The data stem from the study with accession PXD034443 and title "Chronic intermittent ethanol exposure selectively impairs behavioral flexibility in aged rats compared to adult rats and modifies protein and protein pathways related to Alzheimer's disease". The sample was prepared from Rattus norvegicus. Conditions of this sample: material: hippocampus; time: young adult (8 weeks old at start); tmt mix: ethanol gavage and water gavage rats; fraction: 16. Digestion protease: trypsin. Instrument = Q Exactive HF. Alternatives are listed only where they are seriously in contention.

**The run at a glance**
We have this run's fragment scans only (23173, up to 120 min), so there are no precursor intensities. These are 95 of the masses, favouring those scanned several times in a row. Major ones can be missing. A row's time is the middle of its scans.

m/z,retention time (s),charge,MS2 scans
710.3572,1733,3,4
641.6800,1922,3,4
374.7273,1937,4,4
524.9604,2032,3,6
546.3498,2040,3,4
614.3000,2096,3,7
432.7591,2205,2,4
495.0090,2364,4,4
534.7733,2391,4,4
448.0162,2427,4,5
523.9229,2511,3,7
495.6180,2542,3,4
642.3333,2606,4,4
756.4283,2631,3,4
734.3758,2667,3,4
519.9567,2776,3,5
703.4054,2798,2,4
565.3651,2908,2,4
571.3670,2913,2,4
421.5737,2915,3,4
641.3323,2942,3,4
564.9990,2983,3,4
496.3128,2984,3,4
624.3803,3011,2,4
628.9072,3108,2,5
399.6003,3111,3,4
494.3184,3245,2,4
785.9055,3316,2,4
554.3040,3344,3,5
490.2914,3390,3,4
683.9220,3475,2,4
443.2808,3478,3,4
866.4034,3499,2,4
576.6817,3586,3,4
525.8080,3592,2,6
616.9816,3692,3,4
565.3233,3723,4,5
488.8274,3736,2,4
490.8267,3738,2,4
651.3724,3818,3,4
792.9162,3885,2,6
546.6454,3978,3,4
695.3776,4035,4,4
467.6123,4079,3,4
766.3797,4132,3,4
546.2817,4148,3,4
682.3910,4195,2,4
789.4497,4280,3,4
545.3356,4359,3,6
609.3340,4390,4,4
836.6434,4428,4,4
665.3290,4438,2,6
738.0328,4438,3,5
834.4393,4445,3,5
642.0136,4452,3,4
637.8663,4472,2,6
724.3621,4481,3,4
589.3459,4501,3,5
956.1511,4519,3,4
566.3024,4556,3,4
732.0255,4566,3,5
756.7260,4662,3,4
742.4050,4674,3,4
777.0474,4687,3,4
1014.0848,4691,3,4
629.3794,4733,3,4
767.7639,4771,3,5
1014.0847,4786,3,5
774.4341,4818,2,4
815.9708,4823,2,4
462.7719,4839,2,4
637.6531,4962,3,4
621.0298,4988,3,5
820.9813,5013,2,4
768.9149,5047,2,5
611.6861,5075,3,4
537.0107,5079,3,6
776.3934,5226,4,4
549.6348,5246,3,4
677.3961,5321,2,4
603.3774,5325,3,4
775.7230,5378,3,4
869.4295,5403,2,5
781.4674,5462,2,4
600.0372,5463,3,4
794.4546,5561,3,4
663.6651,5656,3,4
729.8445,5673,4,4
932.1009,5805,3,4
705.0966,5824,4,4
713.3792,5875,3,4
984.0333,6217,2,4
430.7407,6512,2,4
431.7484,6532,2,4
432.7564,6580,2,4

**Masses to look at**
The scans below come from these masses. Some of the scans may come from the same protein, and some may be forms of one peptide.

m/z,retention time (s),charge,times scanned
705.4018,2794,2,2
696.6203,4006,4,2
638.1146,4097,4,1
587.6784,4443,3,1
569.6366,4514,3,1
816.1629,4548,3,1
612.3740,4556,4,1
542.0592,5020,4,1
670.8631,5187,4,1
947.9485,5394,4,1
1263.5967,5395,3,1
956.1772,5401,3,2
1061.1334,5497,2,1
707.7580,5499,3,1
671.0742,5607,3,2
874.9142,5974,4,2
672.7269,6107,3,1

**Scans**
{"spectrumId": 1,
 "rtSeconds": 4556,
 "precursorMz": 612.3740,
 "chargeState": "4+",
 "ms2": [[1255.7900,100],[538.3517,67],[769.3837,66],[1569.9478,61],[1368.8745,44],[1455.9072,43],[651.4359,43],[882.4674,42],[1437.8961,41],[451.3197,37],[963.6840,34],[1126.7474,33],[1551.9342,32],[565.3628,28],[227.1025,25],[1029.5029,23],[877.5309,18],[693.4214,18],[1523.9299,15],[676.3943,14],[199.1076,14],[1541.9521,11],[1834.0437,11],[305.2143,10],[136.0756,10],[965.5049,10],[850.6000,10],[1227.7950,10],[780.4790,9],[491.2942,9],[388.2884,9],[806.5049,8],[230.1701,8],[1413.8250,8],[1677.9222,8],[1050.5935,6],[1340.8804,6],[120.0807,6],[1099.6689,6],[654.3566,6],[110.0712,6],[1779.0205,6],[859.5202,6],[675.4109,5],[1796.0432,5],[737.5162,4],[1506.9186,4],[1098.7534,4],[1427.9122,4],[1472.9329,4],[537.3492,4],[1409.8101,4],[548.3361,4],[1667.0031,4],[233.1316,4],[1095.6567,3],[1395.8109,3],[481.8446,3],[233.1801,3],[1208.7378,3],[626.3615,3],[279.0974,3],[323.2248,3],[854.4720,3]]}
Suggested sequence: (+304.21)-K(+304.21)LLYELSNPEISK(+304.21)
Posterior probability: 99%
Protein: DmX-like protein 1 (Dmxl1, A0A8I5ZU67)
Interpreted peaks:
136.08	Y immonium
199.11	int. PE-CO
227.10	int. PE
305.21	whole tag
451.32	y1
538.35	y2
651.44	y3
737.52	b1
780.48	y4
850.60	b2
859.52	y5-H2O
877.53	y5
963.68	b3
1098.75	a4
1126.75	b4
1227.80	a5
1255.79	b5
1340.88	a6
1368.87	b6
1427.91	a7
1437.90	b7-H2O
1455.91	b7
1541.95	a8
1551.93	b8-H2O
1569.95	b8
1667.00	b9
1779.02	b10-NH3
1796.04	b10

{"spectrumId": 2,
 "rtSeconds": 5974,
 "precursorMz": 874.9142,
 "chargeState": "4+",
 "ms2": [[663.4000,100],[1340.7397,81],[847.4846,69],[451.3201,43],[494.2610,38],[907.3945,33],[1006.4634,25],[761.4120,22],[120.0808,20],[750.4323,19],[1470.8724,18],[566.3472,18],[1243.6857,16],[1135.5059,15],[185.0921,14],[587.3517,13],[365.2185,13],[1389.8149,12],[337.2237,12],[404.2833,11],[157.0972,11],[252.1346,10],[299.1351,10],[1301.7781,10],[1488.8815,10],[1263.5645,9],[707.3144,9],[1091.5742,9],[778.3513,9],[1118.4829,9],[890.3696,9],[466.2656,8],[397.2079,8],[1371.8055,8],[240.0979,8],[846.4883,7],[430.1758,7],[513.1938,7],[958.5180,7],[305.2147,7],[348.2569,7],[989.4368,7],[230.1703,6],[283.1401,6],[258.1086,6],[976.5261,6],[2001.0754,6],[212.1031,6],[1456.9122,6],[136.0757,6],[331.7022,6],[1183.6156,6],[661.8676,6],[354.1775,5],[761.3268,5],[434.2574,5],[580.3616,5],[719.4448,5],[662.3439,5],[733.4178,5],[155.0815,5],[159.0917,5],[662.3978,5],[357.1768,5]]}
Suggested sequence: no peptide assigned

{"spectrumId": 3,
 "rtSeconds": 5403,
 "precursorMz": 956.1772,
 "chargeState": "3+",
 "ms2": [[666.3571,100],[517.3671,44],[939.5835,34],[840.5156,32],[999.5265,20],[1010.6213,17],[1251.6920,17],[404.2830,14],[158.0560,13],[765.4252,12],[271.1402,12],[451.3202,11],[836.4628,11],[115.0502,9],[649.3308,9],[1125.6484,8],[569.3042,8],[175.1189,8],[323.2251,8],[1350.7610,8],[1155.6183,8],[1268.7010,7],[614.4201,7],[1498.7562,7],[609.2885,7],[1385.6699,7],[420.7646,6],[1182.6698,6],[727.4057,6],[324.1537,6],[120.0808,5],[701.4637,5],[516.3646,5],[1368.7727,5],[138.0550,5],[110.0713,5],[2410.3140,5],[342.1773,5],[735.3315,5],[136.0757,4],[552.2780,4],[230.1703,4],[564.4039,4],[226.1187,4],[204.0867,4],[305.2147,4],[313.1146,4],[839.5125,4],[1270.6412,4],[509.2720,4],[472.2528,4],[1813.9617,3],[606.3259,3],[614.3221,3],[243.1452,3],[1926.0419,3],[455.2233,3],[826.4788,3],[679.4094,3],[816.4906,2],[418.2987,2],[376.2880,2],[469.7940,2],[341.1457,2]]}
Suggested sequence: (+304.21)-VLPPEVADGSVIDDGVYAVPPPAER
Posterior probability: 99%
Protein: Breast cancer anti-estrogen resistance protein 1 (Bcar1, Q63767)
Interpreted peaks:
136.08	Y immonium
175.12	y1
305.21	whole tag
324.15	int. PPE
376.29	a1
404.28	b1
455.22	y4-NH3
472.25	y4
517.37	b2
552.28	y5-NH3
569.30	y5
609.29	int. PPEVAD
614.42	b3
649.33	y6-NH3
666.36	y6
765.43	y7
836.46	y8
840.52	b5
939.58	b6
999.53	y9
1010.62	b7
1125.65	b8
1155.62	y11
1182.67	b9
1251.69	b10-H2O
1270.64	y12
1350.76	b11-H2O
1368.77	b11
1385.67	y13
1498.76	y14

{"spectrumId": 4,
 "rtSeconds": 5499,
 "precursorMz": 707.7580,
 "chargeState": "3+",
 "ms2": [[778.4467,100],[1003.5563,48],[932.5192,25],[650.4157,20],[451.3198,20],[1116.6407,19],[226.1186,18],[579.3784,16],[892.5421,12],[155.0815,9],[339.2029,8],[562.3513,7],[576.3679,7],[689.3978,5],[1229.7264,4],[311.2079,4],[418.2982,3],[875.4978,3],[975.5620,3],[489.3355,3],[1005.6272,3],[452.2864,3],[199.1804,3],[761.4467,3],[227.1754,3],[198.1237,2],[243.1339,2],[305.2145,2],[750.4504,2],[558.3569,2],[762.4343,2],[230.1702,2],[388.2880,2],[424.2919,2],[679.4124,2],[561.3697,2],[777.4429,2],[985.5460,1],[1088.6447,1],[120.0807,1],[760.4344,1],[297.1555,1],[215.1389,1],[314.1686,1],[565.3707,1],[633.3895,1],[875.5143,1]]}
Suggested sequence: (+304.21)-IASMAPGALLLEAQK(+304.21)
Posterior probability: 99%
Protein: Vacuolar protein sorting-associated protein 16 homolog (Vps16, A6HQ90)
Interpreted peaks:
155.08	int. PG
199.18	int. LL-CO
215.14	int. LE-CO
226.12	int. APG
227.18	int. LL
243.13	int. LE
297.16	int. APGA
305.21	whole tag
314.17	int. LEA
339.20	int. PGAL
418.30	b1
451.32	y1
452.29	int. PGALL
489.34	b2
558.36	b3-H2O
561.37	y2-H2O
562.35	y2-NH3
565.37	int. PGALLL
576.37	b3
579.38	y2
633.39	y3-NH3
650.42	y3
689.40	b4-H2O
750.45	a5
760.43	b5-H2O
761.45	y4-H2O
762.43	y4-NH3
778.45	b5
875.50	b6
875.51	y5-NH3
892.54	y5
932.52	b7
975.56	a8
985.55	b8-H2O
1003.56	b8
1005.63	y6
1088.64	a9
1116.64	b9
1229.73	b10

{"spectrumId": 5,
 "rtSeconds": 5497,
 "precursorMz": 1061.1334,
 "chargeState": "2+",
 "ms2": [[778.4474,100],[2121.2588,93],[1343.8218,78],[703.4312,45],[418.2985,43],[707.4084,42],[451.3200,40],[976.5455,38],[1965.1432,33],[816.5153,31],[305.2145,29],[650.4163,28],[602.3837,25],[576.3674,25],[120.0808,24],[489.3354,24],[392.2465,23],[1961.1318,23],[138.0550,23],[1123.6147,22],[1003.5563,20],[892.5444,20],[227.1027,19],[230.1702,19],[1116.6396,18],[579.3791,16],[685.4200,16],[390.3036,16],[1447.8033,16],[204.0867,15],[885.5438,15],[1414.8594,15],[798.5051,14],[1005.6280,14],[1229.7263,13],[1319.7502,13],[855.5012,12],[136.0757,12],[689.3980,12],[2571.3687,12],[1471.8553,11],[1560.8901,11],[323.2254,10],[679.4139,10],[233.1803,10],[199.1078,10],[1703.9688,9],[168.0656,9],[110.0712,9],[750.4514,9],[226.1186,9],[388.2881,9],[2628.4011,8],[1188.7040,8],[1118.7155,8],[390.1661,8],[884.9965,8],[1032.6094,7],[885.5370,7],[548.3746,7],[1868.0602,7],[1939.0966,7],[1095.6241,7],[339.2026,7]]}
Same neutral mass as scan 4, at another charge and at about the same time. Shared peaks include scan 4's b8, b9, b10, y1, y2, y3, y5 and y6.
Suggested sequence: (+304.21)-IASMAPGALLLEAQK(+304.21)
Posterior probability: 99%
Protein: Vacuolar protein sorting-associated protein 16 homolog (Vps16, A6HQ90)
Interpreted peaks:
226.12	int. APG
305.21	whole tag
339.20	int. PGAL
390.30	a1
418.30	b1
451.32	y1
489.34	b2
548.37	a3
576.37	b3
579.38	y2
650.42	y3
679.41	a4
689.40	b4-H2O
707.41	b4
750.45	a5
778.45	b5
892.54	y5
1003.56	b8
1005.63	y6
1116.64	b9
1118.72	y7
1229.73	b10
1343.82	y10
1414.86	y11
1471.86	b12
1703.97	y14
2121.26	prec

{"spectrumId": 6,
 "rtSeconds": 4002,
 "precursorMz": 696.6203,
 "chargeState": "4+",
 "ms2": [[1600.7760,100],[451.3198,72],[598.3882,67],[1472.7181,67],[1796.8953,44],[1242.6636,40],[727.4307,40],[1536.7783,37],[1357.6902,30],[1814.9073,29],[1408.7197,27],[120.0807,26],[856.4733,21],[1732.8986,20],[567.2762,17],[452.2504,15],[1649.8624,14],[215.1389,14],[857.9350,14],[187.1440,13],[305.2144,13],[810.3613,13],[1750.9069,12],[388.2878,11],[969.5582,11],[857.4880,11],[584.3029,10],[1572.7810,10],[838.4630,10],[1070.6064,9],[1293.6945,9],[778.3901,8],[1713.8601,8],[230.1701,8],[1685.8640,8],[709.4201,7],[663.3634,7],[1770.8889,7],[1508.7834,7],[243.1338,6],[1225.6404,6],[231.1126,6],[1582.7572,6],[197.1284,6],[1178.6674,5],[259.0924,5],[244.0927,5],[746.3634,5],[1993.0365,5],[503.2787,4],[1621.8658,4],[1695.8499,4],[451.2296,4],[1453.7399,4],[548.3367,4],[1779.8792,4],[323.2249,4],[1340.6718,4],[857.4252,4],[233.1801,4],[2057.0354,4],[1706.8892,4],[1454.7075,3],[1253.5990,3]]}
Suggested sequence: (+304.21)-M(+15.99)DQDK(+304.21)DDQITLEEFK(+304.21)
Posterior probability: 99%
Protein: Hippocalcin-like protein 4 (Hpcal4, P35332)
Interpreted peaks:
120.08	F immonium
187.14	int. IT-CO
197.13	int. IT-H2O
215.14	int. IT
243.13	int. LE
244.09	int. DQ
259.09	int. EE
305.21	whole tag
451.32	y1
452.25	b1
503.28	b2-CH4SO
548.34	int. DK(+304.21)
567.28	b2
598.39	y2
663.36	int. DK(+304.21)D
709.42	y3-H2O
727.43	y3
746.36	b4-CH4SO
778.39	int. DK(+304.21)DD
810.36	b4
838.46	y4-H2O
856.47	y4
969.56	y5
1070.61	y6
1178.67	b5-CH4SO
1225.64	b5-NH3
1242.66	b5
1293.69	b6-CH4SO
1340.67	b6-NH3
1357.69	b6
1408.72	b7-CH4SO
1454.71	b7-H2O
1472.72	b7
1536.78	b8-CH4SO
1572.78	a8
1582.76	b8-H2O
1600.78	b8
1649.86	b9-CH4SO
1685.86	a9
1695.85	b9-H2O
1713.86	b9
1750.91	b10-CH4SO
1796.90	b10-H2O
1814.91	b10
1993.04	b12-CH4SO
2057.04	b12

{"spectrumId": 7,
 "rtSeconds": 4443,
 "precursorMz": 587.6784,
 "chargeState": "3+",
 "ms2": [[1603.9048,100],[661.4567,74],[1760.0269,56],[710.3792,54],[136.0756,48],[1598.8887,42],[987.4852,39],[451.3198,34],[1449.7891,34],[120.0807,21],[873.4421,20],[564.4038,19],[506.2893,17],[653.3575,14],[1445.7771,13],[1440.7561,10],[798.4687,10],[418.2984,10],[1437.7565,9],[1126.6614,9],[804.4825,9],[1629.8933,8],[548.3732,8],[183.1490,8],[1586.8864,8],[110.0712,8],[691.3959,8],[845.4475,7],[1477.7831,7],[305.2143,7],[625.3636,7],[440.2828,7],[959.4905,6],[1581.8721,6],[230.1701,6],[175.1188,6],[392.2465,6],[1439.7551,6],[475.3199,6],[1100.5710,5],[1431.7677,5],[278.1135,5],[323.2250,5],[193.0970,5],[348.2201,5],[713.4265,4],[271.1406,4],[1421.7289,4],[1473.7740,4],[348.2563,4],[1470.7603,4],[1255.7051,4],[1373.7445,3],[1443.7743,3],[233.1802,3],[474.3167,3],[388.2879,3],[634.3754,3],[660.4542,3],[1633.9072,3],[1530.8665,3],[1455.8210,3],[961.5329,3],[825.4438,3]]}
Suggested sequence: (+304.21)-SNFGYNIPLK(+304.21)
Posterior probability: 99%
Protein: Proteasome subunit alpha type-3 (Psma3, P18422)
Interpreted peaks:
120.08	F immonium
136.08	Y immonium
278.11	int. YN
305.21	whole tag
392.25	b1
451.32	y1
506.29	b2
564.40	y2
625.36	a3
653.36	b3
661.46	y3
710.38	b4
845.45	a5
873.44	b5
959.49	a6
987.49	b6
1100.57	b7

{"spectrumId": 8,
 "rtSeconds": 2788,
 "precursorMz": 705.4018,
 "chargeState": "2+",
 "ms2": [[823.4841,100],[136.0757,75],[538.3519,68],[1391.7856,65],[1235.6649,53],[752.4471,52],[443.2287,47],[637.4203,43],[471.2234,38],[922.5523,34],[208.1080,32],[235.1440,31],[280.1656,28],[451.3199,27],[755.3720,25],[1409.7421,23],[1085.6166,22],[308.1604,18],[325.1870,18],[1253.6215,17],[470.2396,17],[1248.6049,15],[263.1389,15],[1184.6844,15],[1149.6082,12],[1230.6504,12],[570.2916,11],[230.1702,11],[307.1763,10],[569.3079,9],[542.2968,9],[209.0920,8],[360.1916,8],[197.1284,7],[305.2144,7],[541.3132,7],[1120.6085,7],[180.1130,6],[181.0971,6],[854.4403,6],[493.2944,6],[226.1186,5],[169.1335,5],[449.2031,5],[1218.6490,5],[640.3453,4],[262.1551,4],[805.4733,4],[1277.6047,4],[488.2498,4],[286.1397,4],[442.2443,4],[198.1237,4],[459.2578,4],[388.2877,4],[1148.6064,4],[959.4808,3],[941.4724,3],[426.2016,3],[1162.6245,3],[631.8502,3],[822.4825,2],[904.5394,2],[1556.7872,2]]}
Suggested sequence: QPVYVADVSK(+304.21)
Posterior probability: 99%
Protein: NADH dehydrogenase [ubiquinone] 1 alpha subcomplex subunit 9, mitochondrial (Ndufa9, Q5BK63)
Interpreted peaks:
136.08	Y immonium
169.13	int. PV-CO
197.13	int. PV
198.12	a2
208.11	b2-H2O
209.09	b2-NH3
226.12	b2
235.14	int. VY-CO
263.14	int. VY
286.14	int. VAD
305.21	whole tag
307.18	b3-H2O
308.16	b3-NH3
325.19	b3
360.19	int. PVY
449.20	int. YVAD
451.32	y1
459.26	int. PVYV
470.24	b4-H2O
471.22	b4-NH3
488.25	b4
538.35	y2
569.31	b5-H2O
570.29	b5-NH3
637.42	y3
640.35	b6-H2O
752.45	y4
755.37	b7-H2O
805.47	y5-H2O
823.48	y5
854.44	b8-H2O
904.54	y6-H2O
922.55	y6
941.47	b9-H2O
959.48	b9
1085.62	y7
1184.68	y8

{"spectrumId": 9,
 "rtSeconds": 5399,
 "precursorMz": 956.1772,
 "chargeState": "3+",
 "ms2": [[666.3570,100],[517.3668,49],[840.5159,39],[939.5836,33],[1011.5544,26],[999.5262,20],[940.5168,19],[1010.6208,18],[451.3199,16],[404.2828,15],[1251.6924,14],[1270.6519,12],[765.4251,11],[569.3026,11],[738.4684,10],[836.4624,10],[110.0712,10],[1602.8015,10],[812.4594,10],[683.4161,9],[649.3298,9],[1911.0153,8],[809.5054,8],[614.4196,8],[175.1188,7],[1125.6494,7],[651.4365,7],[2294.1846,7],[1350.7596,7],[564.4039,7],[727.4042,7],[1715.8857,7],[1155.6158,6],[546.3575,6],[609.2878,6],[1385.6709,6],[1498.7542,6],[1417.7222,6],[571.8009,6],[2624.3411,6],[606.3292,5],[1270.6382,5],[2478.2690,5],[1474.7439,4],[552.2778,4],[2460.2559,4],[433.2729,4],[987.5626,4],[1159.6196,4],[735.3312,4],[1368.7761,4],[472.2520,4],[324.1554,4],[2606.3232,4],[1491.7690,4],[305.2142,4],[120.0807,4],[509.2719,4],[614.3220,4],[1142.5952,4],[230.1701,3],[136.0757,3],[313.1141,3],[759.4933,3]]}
The same precursor as scan 3 and at about the same time. The peaks in common include scan 3's y6, y7, y8, y9, y11, y12, y13 and y14.
Suggested sequence: (+304.21)-VLPPEVADGSVIDDGVYAVPPPAER
Posterior probability: 99%
Protein: Breast cancer anti-estrogen resistance protein 1 (Bcar1, Q63767)
Interpreted peaks:
136.08	Y immonium
175.12	y1
305.21	whole tag
324.16	int. PPE
404.28	b1
472.25	y4
517.37	b2
552.28	y5-NH3
569.30	y5
609.29	int. PPEVAD
614.42	b3
649.33	y6-NH3
666.36	y6
765.43	y7
836.46	y8
840.52	b5
939.58	b6
999.53	y9
1010.62	b7
1125.65	b8
1155.62	y11
1251.69	b10-H2O
1270.64	y12
1350.76	b11-H2O
1368.78	b11
1385.67	y13
1498.75	y14
Likely interfering peptide: (+304.21)-QLHEQAMQFGQLLTHLDTTQQMMASSLK(+304.21) (4+), giving y1 451.32, b2 546.36, y2 564.40, y3 651.44, b3 683.42, y4 738.47, y5 809.51, b4 812.46, b5 940.52, b6 1011.55, b7 1142.60, b8 1270.65, b9 1417.72, b10 1474.74, b11 1602.80, b12 1715.89

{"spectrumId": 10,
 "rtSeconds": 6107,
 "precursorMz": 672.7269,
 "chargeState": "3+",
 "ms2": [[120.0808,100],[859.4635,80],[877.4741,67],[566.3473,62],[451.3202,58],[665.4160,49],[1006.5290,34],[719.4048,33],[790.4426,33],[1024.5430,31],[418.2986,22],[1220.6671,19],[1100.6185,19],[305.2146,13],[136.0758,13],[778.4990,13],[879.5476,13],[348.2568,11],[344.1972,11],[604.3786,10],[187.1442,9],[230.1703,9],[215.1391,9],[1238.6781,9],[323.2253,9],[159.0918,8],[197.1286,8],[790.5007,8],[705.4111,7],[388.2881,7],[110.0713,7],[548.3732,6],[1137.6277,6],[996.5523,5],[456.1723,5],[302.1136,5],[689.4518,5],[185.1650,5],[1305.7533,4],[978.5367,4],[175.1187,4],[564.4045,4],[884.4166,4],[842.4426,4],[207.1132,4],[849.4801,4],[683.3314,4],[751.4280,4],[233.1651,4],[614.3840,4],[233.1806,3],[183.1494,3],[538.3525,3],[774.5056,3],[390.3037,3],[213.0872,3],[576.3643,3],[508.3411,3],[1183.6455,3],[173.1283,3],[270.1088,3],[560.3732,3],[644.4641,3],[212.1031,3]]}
Suggested sequence: (+304.21)-IWDASFLTLVDK(+304.21)
Posterior probability: 99%
Protein: NEDD1 gamma-tubulin ring complex targeting factor (Nedd1, A0ABK0L1L0)
Interpreted peaks:
120.08	F immonium
159.09	W immonium
187.14	int. LT-CO
197.13	int. LT-H2O
215.14	int. LT
302.11	int. WD
305.21	whole tag
390.30	a1
418.30	b1
451.32	y1
566.35	y2
604.38	b2
665.42	y3
719.40	b3
778.50	y4
790.44	b4
849.48	a5
859.46	b5-H2O
877.47	b5
879.55	y5
996.55	a6
1006.53	b6-H2O
1024.54	b6
1137.63	b7
1220.67	b8-H2O
1238.68	b8

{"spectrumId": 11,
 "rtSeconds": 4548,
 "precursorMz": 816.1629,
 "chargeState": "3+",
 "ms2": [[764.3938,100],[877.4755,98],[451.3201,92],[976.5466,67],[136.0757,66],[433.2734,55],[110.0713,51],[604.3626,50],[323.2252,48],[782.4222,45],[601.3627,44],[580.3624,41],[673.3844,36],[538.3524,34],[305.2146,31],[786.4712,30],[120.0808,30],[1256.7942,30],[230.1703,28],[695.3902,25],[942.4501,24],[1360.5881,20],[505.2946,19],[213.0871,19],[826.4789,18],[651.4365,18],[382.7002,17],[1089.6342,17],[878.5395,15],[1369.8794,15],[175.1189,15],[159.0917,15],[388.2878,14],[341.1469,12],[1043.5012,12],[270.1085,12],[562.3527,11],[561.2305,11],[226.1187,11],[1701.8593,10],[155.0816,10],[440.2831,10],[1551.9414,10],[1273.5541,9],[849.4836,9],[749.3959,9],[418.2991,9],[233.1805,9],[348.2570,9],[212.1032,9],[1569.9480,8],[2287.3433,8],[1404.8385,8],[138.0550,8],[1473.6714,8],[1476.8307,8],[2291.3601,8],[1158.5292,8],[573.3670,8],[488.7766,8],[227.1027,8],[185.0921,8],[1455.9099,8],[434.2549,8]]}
Same neutral mass as scan 1, in a different charge state and at about the same time. The peaks in common include scan 1's b7, b8, y1, y2 and y3.
Suggested sequence: (+304.21)-K(+304.21)LLYELSNPEISK(+304.21)
Posterior probability: 85%
Also possible: (+304.21)-LK(+304.21)LYELSNPEISK(+304.21) [5%]
Two adjacent residues could be the other way round.
Protein: DmX-like protein 1 (Dmxl1, A0A8I5ZU67)
Interpreted peaks for the leading candidate:
136.08	Y immonium
305.21	whole tag
451.32	y1
538.35	y2
651.44	y3
1455.91	b7
1551.94	b8-H2O
1569.95	b8

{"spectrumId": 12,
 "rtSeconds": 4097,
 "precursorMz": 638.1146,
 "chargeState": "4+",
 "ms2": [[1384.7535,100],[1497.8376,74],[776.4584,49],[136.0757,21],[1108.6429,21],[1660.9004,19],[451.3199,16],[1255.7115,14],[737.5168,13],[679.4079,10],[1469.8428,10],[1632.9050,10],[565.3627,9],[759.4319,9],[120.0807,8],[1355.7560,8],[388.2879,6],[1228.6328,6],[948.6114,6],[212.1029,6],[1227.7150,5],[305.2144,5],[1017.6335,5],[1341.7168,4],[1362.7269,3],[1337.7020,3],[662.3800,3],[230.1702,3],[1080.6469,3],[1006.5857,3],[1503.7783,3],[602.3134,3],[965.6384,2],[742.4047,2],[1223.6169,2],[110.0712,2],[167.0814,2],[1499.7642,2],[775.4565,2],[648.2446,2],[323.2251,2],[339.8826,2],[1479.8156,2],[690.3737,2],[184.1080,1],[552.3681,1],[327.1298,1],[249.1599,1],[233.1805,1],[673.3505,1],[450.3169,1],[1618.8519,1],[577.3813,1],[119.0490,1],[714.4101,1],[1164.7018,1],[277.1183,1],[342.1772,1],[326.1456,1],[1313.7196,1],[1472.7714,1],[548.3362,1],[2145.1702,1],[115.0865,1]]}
Suggested sequence: (+304.21)-K(+304.21)PNC(+57.02)FELYIPNNK(+304.21)
Posterior probability: 99%
Protein: Cytohesin-2 (Cyth2, P63035)
Interpreted peaks:
120.08	F immonium
136.08	Y immonium
184.11	int. PN-CO
212.10	int. PN
277.12	int. FE
305.21	whole tag
326.15	int. PNN
451.32	y1
548.34	y2-NH3
565.36	y2
648.24	int. PNC(+57.02)FE
662.38	y3-NH3
679.41	y3
737.52	b1
759.43	y4-NH3
776.46	y4
948.61	b3
1080.65	a4
1108.64	b4
1227.72	a5
1255.71	b5
1384.75	b6
1469.84	a7
1479.82	b7-H2O
1497.84	b7
1632.91	a8
1660.90	b8

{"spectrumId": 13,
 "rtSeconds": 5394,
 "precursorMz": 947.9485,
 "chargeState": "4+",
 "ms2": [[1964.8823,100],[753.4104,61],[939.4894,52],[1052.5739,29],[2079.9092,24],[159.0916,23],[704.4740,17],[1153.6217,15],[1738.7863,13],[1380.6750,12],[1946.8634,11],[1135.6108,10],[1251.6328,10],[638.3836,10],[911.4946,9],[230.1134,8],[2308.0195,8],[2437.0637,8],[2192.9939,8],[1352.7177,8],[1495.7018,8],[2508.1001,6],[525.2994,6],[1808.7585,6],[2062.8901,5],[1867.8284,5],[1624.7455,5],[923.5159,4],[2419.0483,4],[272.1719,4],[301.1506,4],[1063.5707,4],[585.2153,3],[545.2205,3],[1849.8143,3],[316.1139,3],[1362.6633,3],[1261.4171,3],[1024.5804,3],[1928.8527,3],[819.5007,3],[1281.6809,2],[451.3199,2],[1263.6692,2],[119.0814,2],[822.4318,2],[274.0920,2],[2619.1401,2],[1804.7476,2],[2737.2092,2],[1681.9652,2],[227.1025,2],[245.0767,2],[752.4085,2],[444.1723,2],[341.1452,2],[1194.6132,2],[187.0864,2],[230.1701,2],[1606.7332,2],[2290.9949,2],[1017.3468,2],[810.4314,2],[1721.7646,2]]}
Suggested sequence: (+304.21)-GYLDWITQAEDIDPENEDEGMDEDK(+304.21)PR
Posterior probability: 99%
Protein: Voltage-dependent L-type calcium channel subunit alpha-1C (Cacna1c, P22002)
Interpreted peaks:
159.09	W immonium
227.10	int. PE
230.11	int. TQ
245.08	int. ED
272.17	y2
301.15	int. TQA
316.11	int. AED
341.15	int. PEN
444.17	int. QAED
525.30	b2
585.22	int. PENED
638.38	b3
704.47	y3
753.41	b4
819.50	y4
911.49	a5
939.49	b5
1024.58	a6
1052.57	b6
1063.57	y6
1135.61	b7-H2O
1153.62	b7
1194.61	y7
1251.63	y8
1263.67	b8-H2O
1281.68	b8
1352.72	b9
1362.66	y9-H2O
1380.68	y9
1495.70	y10
1606.73	y11-H2O
1624.75	y11
1721.76	y12-NH3
1738.79	y12
1849.81	y13-H2O
1867.83	y13
1946.86	y14-H2O
1964.88	y14
2062.89	y15-NH3
2079.91	y15
2192.99	y16
2290.99	y17-NH3
2308.02	y17
2419.05	y18-H2O
2437.06	y18
2508.10	y19
2619.14	y20-NH3
2737.21	y21

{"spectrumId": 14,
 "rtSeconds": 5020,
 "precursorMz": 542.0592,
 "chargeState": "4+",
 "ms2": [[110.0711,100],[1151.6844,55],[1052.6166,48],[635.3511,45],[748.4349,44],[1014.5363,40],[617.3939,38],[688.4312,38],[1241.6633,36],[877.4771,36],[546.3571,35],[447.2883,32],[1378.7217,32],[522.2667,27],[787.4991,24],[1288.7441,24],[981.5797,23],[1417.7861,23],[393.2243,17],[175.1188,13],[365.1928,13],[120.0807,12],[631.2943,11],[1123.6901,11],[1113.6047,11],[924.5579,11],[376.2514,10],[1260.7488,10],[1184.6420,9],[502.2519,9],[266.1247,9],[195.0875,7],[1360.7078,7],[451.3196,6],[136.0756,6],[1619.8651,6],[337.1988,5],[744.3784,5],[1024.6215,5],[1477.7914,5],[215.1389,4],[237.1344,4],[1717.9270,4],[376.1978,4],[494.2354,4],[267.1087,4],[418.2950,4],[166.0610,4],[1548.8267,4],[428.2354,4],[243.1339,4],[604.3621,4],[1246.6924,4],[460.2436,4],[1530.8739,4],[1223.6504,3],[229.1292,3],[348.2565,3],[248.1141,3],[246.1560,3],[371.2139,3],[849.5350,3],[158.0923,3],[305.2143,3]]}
Suggested sequence: (+304.21)-AAVAAVHGAVHELLEFAR
Posterior probability: 99%
Protein: Breast cancer anti-estrogen resistance protein 1 (Bcar1, Q63767)
Interpreted peaks:
110.07	H immonium
120.08	F immonium
158.09	y1-NH3
175.12	y1
195.09	int. HG
215.14	int. EL-CO
229.13	y2-NH3
237.13	int. VH
243.13	int. EL
246.16	y2
266.12	int. HGA
267.11	int. HE
305.21	whole tag
348.26	a1
365.19	int. AVHG
376.20	y3-NH3
376.25	b1
393.22	y3
447.29	b2
460.24	y12(3+)
522.27	y4
546.36	b3
617.39	b4
635.35	y5
688.43	b5
748.43	y6
787.50	b6
877.48	y7
924.56	b7
981.58	b8
1014.54	y8
1024.62	a9
1052.62	b9
1113.60	y9
1123.69	a10
1151.68	b10
1184.64	y10
1223.65	y11-H2O
1241.66	y11
1260.75	a11
1288.74	b11
1360.71	y12-H2O
1378.72	y12
1417.79	b12
1477.79	y13
1530.87	b13
1548.83	y14
1619.87	y15

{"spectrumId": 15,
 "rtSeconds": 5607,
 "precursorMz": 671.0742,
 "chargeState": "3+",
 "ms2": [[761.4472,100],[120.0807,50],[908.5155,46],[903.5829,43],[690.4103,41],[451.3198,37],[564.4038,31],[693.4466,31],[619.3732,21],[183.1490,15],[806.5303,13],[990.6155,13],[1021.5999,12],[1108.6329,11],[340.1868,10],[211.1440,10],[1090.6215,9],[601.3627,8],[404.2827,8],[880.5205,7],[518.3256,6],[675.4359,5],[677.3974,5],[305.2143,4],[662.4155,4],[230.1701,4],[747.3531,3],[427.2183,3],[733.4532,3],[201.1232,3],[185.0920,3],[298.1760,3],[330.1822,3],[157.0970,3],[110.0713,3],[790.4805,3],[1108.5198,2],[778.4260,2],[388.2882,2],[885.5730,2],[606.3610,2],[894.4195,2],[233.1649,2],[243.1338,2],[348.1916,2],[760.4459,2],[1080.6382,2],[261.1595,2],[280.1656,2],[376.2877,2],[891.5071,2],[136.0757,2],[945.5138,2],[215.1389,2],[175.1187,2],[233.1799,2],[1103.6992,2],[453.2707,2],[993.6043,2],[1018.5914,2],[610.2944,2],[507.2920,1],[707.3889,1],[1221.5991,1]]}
Suggested sequence: (+304.21)-VNTAAFLSPLELK(+304.21)
Posterior probability: 99%
Protein: CD2-associated protein (Cd2ap, F1LRS8)
Interpreted peaks:
120.08	F immonium
157.10	int. SP-CO
183.15	int. PL-CO
185.09	int. SP
201.12	int. LS
211.14	int. PL
215.14	int. LE-CO
233.16	int. FL-CO
243.13	int. LE
261.16	int. FL
280.17	int. LSP-H2O
298.18	int. LSP
305.21	whole tag
330.18	int. FLS-H2O
340.19	int. PLE
348.19	int. FLS
376.29	a1
404.28	b1
427.22	int. SPLE
451.32	y1
453.27	int. PLEL
518.33	b2
564.40	y2
601.36	b3-H2O
619.37	b3
662.42	a4
675.44	y3-H2O
690.41	b4
693.45	y3
733.45	a5
761.45	b5
806.53	y4
880.52	a6
885.57	y5-H2O
903.58	y5
908.52	b6
990.62	y6
993.60	a7
1021.60	b7
1080.64	a8
1090.62	b8-H2O
1103.70	y7
1108.63	b8

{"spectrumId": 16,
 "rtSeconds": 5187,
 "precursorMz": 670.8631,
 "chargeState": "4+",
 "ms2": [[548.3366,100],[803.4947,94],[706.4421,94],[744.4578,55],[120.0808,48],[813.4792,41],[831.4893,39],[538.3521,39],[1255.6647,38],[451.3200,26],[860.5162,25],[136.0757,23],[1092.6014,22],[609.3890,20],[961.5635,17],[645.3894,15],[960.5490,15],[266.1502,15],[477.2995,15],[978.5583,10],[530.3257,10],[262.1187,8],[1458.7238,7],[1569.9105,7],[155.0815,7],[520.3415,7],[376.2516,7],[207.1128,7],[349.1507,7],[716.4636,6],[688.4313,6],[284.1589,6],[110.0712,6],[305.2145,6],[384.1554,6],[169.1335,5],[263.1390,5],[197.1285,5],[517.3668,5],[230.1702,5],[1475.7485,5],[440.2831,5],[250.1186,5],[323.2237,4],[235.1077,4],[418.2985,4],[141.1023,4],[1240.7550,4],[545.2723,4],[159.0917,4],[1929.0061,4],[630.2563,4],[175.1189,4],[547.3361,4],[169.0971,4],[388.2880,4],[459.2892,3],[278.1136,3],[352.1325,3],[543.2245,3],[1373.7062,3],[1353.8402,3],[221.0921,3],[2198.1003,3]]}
Suggested sequence: (+304.21)-ATAPVSFNYYGMITGPPASK(+304.21)
Posterior probability: 99%
Protein: BRO1 domain-containing protein BROX (Brox, Q4V8K5)
Interpreted peaks:
120.08	F immonium
136.08	Y immonium
141.10	int. AP-CO
155.08	int. GP
169.10	int. AP
169.13	int. PV-CO
197.13	int. PV
207.11	int. SF-CO
221.09	int. YG
235.11	int. SF
250.12	int. NY-CO
262.12	int. FN
266.15	int. PPA
278.11	int. NY
284.16	int. PVS
305.21	whole tag
349.15	int. SFN
352.13	int. YGM
376.25	b1
384.16	int. YYG
451.32	y1
459.29	b2-H2O
477.30	b2
520.34	a3
530.33	b3-H2O
538.35	y2
545.27	int. PVSFN
548.34	b3
609.39	y3
645.39	b4
688.43	y4-H2O
706.44	y4
716.46	a5
744.46	b5
803.49	y5
813.48	b6-H2O
831.49	b6
860.52	y6
960.55	b7-H2O
961.56	y7
978.56	b7
1092.60	b8
1255.66	b9
1458.72	b11-NH3
1475.75	b11

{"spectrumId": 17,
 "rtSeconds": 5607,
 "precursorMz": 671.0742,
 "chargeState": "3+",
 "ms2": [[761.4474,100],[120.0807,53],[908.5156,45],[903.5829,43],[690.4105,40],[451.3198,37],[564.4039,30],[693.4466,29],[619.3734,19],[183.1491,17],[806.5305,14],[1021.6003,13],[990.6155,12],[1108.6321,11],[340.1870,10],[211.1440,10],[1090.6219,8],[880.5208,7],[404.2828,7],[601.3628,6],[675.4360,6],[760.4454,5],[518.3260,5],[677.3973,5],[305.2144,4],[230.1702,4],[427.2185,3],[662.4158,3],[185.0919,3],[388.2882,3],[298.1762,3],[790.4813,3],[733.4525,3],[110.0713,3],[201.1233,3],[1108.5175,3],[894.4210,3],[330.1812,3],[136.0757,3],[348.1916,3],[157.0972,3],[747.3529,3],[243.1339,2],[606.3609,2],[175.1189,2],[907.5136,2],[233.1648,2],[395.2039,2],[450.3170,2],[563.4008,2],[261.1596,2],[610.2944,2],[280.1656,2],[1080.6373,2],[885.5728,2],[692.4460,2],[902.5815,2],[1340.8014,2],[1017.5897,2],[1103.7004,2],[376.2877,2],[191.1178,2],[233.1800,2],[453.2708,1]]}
The same precursor as scan 15 and at about the same time. Shared peaks include that scan's b8, y1, y2, y3, y4, y5, y6 and y7.
Suggested sequence: (+304.21)-VNTAAFLSPLELK(+304.21)
Posterior probability: 99%
Protein: CD2-associated protein (Cd2ap, F1LRS8)
Interpreted peaks:
120.08	F immonium
157.10	int. SP-CO
183.15	int. PL-CO
185.09	int. SP
201.12	int. LS
211.14	int. PL
233.16	int. FL-CO
243.13	int. LE
261.16	int. FL
280.17	int. LSP-H2O
298.18	int. LSP
305.21	whole tag
330.18	int. FLS-H2O
340.19	int. PLE
348.19	int. FLS
376.29	a1
404.28	b1
427.22	int. SPLE
451.32	y1
453.27	int. PLEL
518.33	b2
564.40	y2
601.36	b3-H2O
619.37	b3
662.42	a4
675.44	y3-H2O
690.41	b4
693.45	y3
733.45	a5
761.45	b5
806.53	y4
880.52	a6
885.57	y5-H2O
903.58	y5
908.52	b6
990.62	y6
1021.60	b7
1080.64	a8
1090.62	b8-H2O
1103.70	y7
1108.63	b8

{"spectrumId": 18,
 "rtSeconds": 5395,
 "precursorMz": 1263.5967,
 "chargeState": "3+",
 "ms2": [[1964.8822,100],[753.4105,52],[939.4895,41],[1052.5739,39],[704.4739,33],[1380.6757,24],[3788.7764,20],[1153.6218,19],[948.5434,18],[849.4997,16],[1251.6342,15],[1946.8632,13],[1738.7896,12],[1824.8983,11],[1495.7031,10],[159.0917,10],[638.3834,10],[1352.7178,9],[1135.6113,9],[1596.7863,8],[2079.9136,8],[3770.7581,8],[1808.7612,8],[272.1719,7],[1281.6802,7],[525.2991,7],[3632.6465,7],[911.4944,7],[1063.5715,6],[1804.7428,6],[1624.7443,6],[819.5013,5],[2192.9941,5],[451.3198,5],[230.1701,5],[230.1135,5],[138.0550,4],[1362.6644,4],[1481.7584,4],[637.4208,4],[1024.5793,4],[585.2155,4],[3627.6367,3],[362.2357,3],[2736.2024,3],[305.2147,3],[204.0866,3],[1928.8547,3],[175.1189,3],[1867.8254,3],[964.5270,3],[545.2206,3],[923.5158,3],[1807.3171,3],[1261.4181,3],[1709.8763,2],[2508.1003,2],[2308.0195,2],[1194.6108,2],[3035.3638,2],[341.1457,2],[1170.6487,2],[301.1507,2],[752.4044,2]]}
The same neutral mass as scan 13, in a different charge state and at about the same time. The peaks in common include that scan's y11, y12, y13, y14, y15, y16, y17 and y19.
Suggested sequence: (+304.21)-GYLDWITQAEDIDPENEDEGMDEDK(+304.21)PR
Posterior probability: 99%
Protein: Voltage-dependent L-type calcium channel subunit alpha-1C (Cacna1c, P22002)
Interpreted peaks:
159.09	W immonium
175.12	y1
230.11	int. TQ
272.17	y2
301.15	int. TQA
305.21	whole tag
341.15	int. PEN
362.24	b1
525.30	b2
585.22	int. PENED
638.38	b3
704.47	y3
753.41	b4
819.50	y4
911.49	a5
939.49	b5
948.54	y5
1024.58	a6
1052.57	b6
1063.57	y6
1135.61	b7-H2O
1153.62	b7
1194.61	y7
1251.63	y8
1281.68	b8
1352.72	b9
1362.66	y9-H2O
1380.68	y9
1481.76	b10
1495.70	y10
1596.79	b11
1624.74	y11
1709.88	b12
1738.79	y12
1824.90	b13
1867.83	y13
1946.86	y14-H2O
1964.88	y14
2079.91	y15
2192.99	y16
2308.02	y17
2508.10	y19
3788.78	prec

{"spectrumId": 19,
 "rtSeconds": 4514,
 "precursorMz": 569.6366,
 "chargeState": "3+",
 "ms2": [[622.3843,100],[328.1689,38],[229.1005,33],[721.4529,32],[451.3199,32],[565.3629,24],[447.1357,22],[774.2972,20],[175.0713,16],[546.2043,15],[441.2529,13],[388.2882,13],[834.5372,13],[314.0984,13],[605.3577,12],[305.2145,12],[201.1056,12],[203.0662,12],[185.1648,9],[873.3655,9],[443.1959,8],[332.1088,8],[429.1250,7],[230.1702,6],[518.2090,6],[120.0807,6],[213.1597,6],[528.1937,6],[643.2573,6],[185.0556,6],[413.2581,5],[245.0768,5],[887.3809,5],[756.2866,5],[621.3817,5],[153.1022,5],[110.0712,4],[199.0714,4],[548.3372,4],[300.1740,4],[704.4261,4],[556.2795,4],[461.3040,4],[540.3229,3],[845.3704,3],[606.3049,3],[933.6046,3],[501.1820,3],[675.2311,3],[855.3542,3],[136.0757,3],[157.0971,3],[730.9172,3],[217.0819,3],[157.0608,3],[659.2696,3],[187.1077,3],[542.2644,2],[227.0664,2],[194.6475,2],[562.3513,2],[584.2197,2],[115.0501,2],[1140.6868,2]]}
Suggested sequence: DSEDVPMVLVGNK(+304.21)
Posterior probability: 99%
Protein: GTPase KRas (Kras, P08644)
Interpreted peaks:
157.10	int. VG
175.07	a2
185.06	b2-H2O
185.16	int. VL-CO
199.07	int. SE-H2O
201.11	int. PM-CO
203.07	b2
213.16	int. VL
217.08	int. SE
227.07	int. ED-H2O
229.10	int. PM
245.08	int. ED
305.21	whole tag
314.10	b3-H2O
328.17	int. VPM
332.11	b3
429.13	b4-H2O
441.25	int. PMVL
443.20	int. DVPM
447.14	b4
451.32	y1
518.21	a5
528.19	b5-H2O
540.32	int. PMVLV
546.20	b5
548.34	y2-NH3
565.36	y2
605.36	y3-NH3
622.38	y3
643.26	b6
704.43	y4-NH3
721.45	y4
756.29	b7-H2O
774.30	b7
834.54	y5
845.37	a8
855.35	b8-H2O
873.37	b8
933.60	y6

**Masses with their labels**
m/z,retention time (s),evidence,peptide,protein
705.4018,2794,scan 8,QPVYVADVSK(+304.21),Ndufa9
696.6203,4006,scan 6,(+304.21)-M(+15.99)DQDK(+304.21)DDQITLEEFK(+304.21),Hpcal4
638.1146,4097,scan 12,(+304.21)-K(+304.21)PNC(+57.02)FELYIPNNK(+304.21),Cyth2
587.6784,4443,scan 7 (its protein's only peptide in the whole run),(+304.21)-SNFGYNIPLK(+304.21),Psma3 (rests on one peptide)
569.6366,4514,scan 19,DSEDVPMVLVGNK(+304.21),Kras
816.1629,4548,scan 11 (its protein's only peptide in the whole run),(+304.21)-K(+304.21)LLYELSNPEISK(+304.21),Dmxl1 (rests on one peptide)
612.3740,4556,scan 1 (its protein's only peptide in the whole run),(+304.21)-K(+304.21)LLYELSNPEISK(+304.21),Dmxl1 (rests on one peptide)
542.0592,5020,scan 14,(+304.21)-AAVAAVHGAVHELLEFAR,Bcar1
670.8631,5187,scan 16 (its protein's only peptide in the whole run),(+304.21)-ATAPVSFNYYGMITGPPASK(+304.21),Brox (rests on one peptide)
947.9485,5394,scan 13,(+304.21)-GYLDWITQAEDIDPENEDEGMDEDK(+304.21)PR,Cacna1c
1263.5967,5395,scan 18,(+304.21)-GYLDWITQAEDIDPENEDEGMDEDK(+304.21)PR,Cacna1c
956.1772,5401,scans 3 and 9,(+304.21)-VLPPEVADGSVIDDGVYAVPPPAER,Bcar1
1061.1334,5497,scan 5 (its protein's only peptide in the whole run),(+304.21)-IASMAPGALLLEAQK(+304.21),Vps16 (rests on one peptide)
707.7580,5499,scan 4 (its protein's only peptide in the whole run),(+304.21)-IASMAPGALLLEAQK(+304.21),Vps16 (rests on one peptide)
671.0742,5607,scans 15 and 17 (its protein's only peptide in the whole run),(+304.21)-VNTAAFLSPLELK(+304.21),Cd2ap (rests on one peptide)
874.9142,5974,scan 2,not assigned,-
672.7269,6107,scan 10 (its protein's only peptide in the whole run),(+304.21)-IWDASFLTLVDK(+304.21),Nedd1 (rests on one peptide)

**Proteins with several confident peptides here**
- Scans 3, 9 and 14: 2 peptides of Breast cancer anti-estrogen resistance protein 1 (Bcar1, Q63767). These scans cover residues 492-516 and 604-621 of its 968 residues.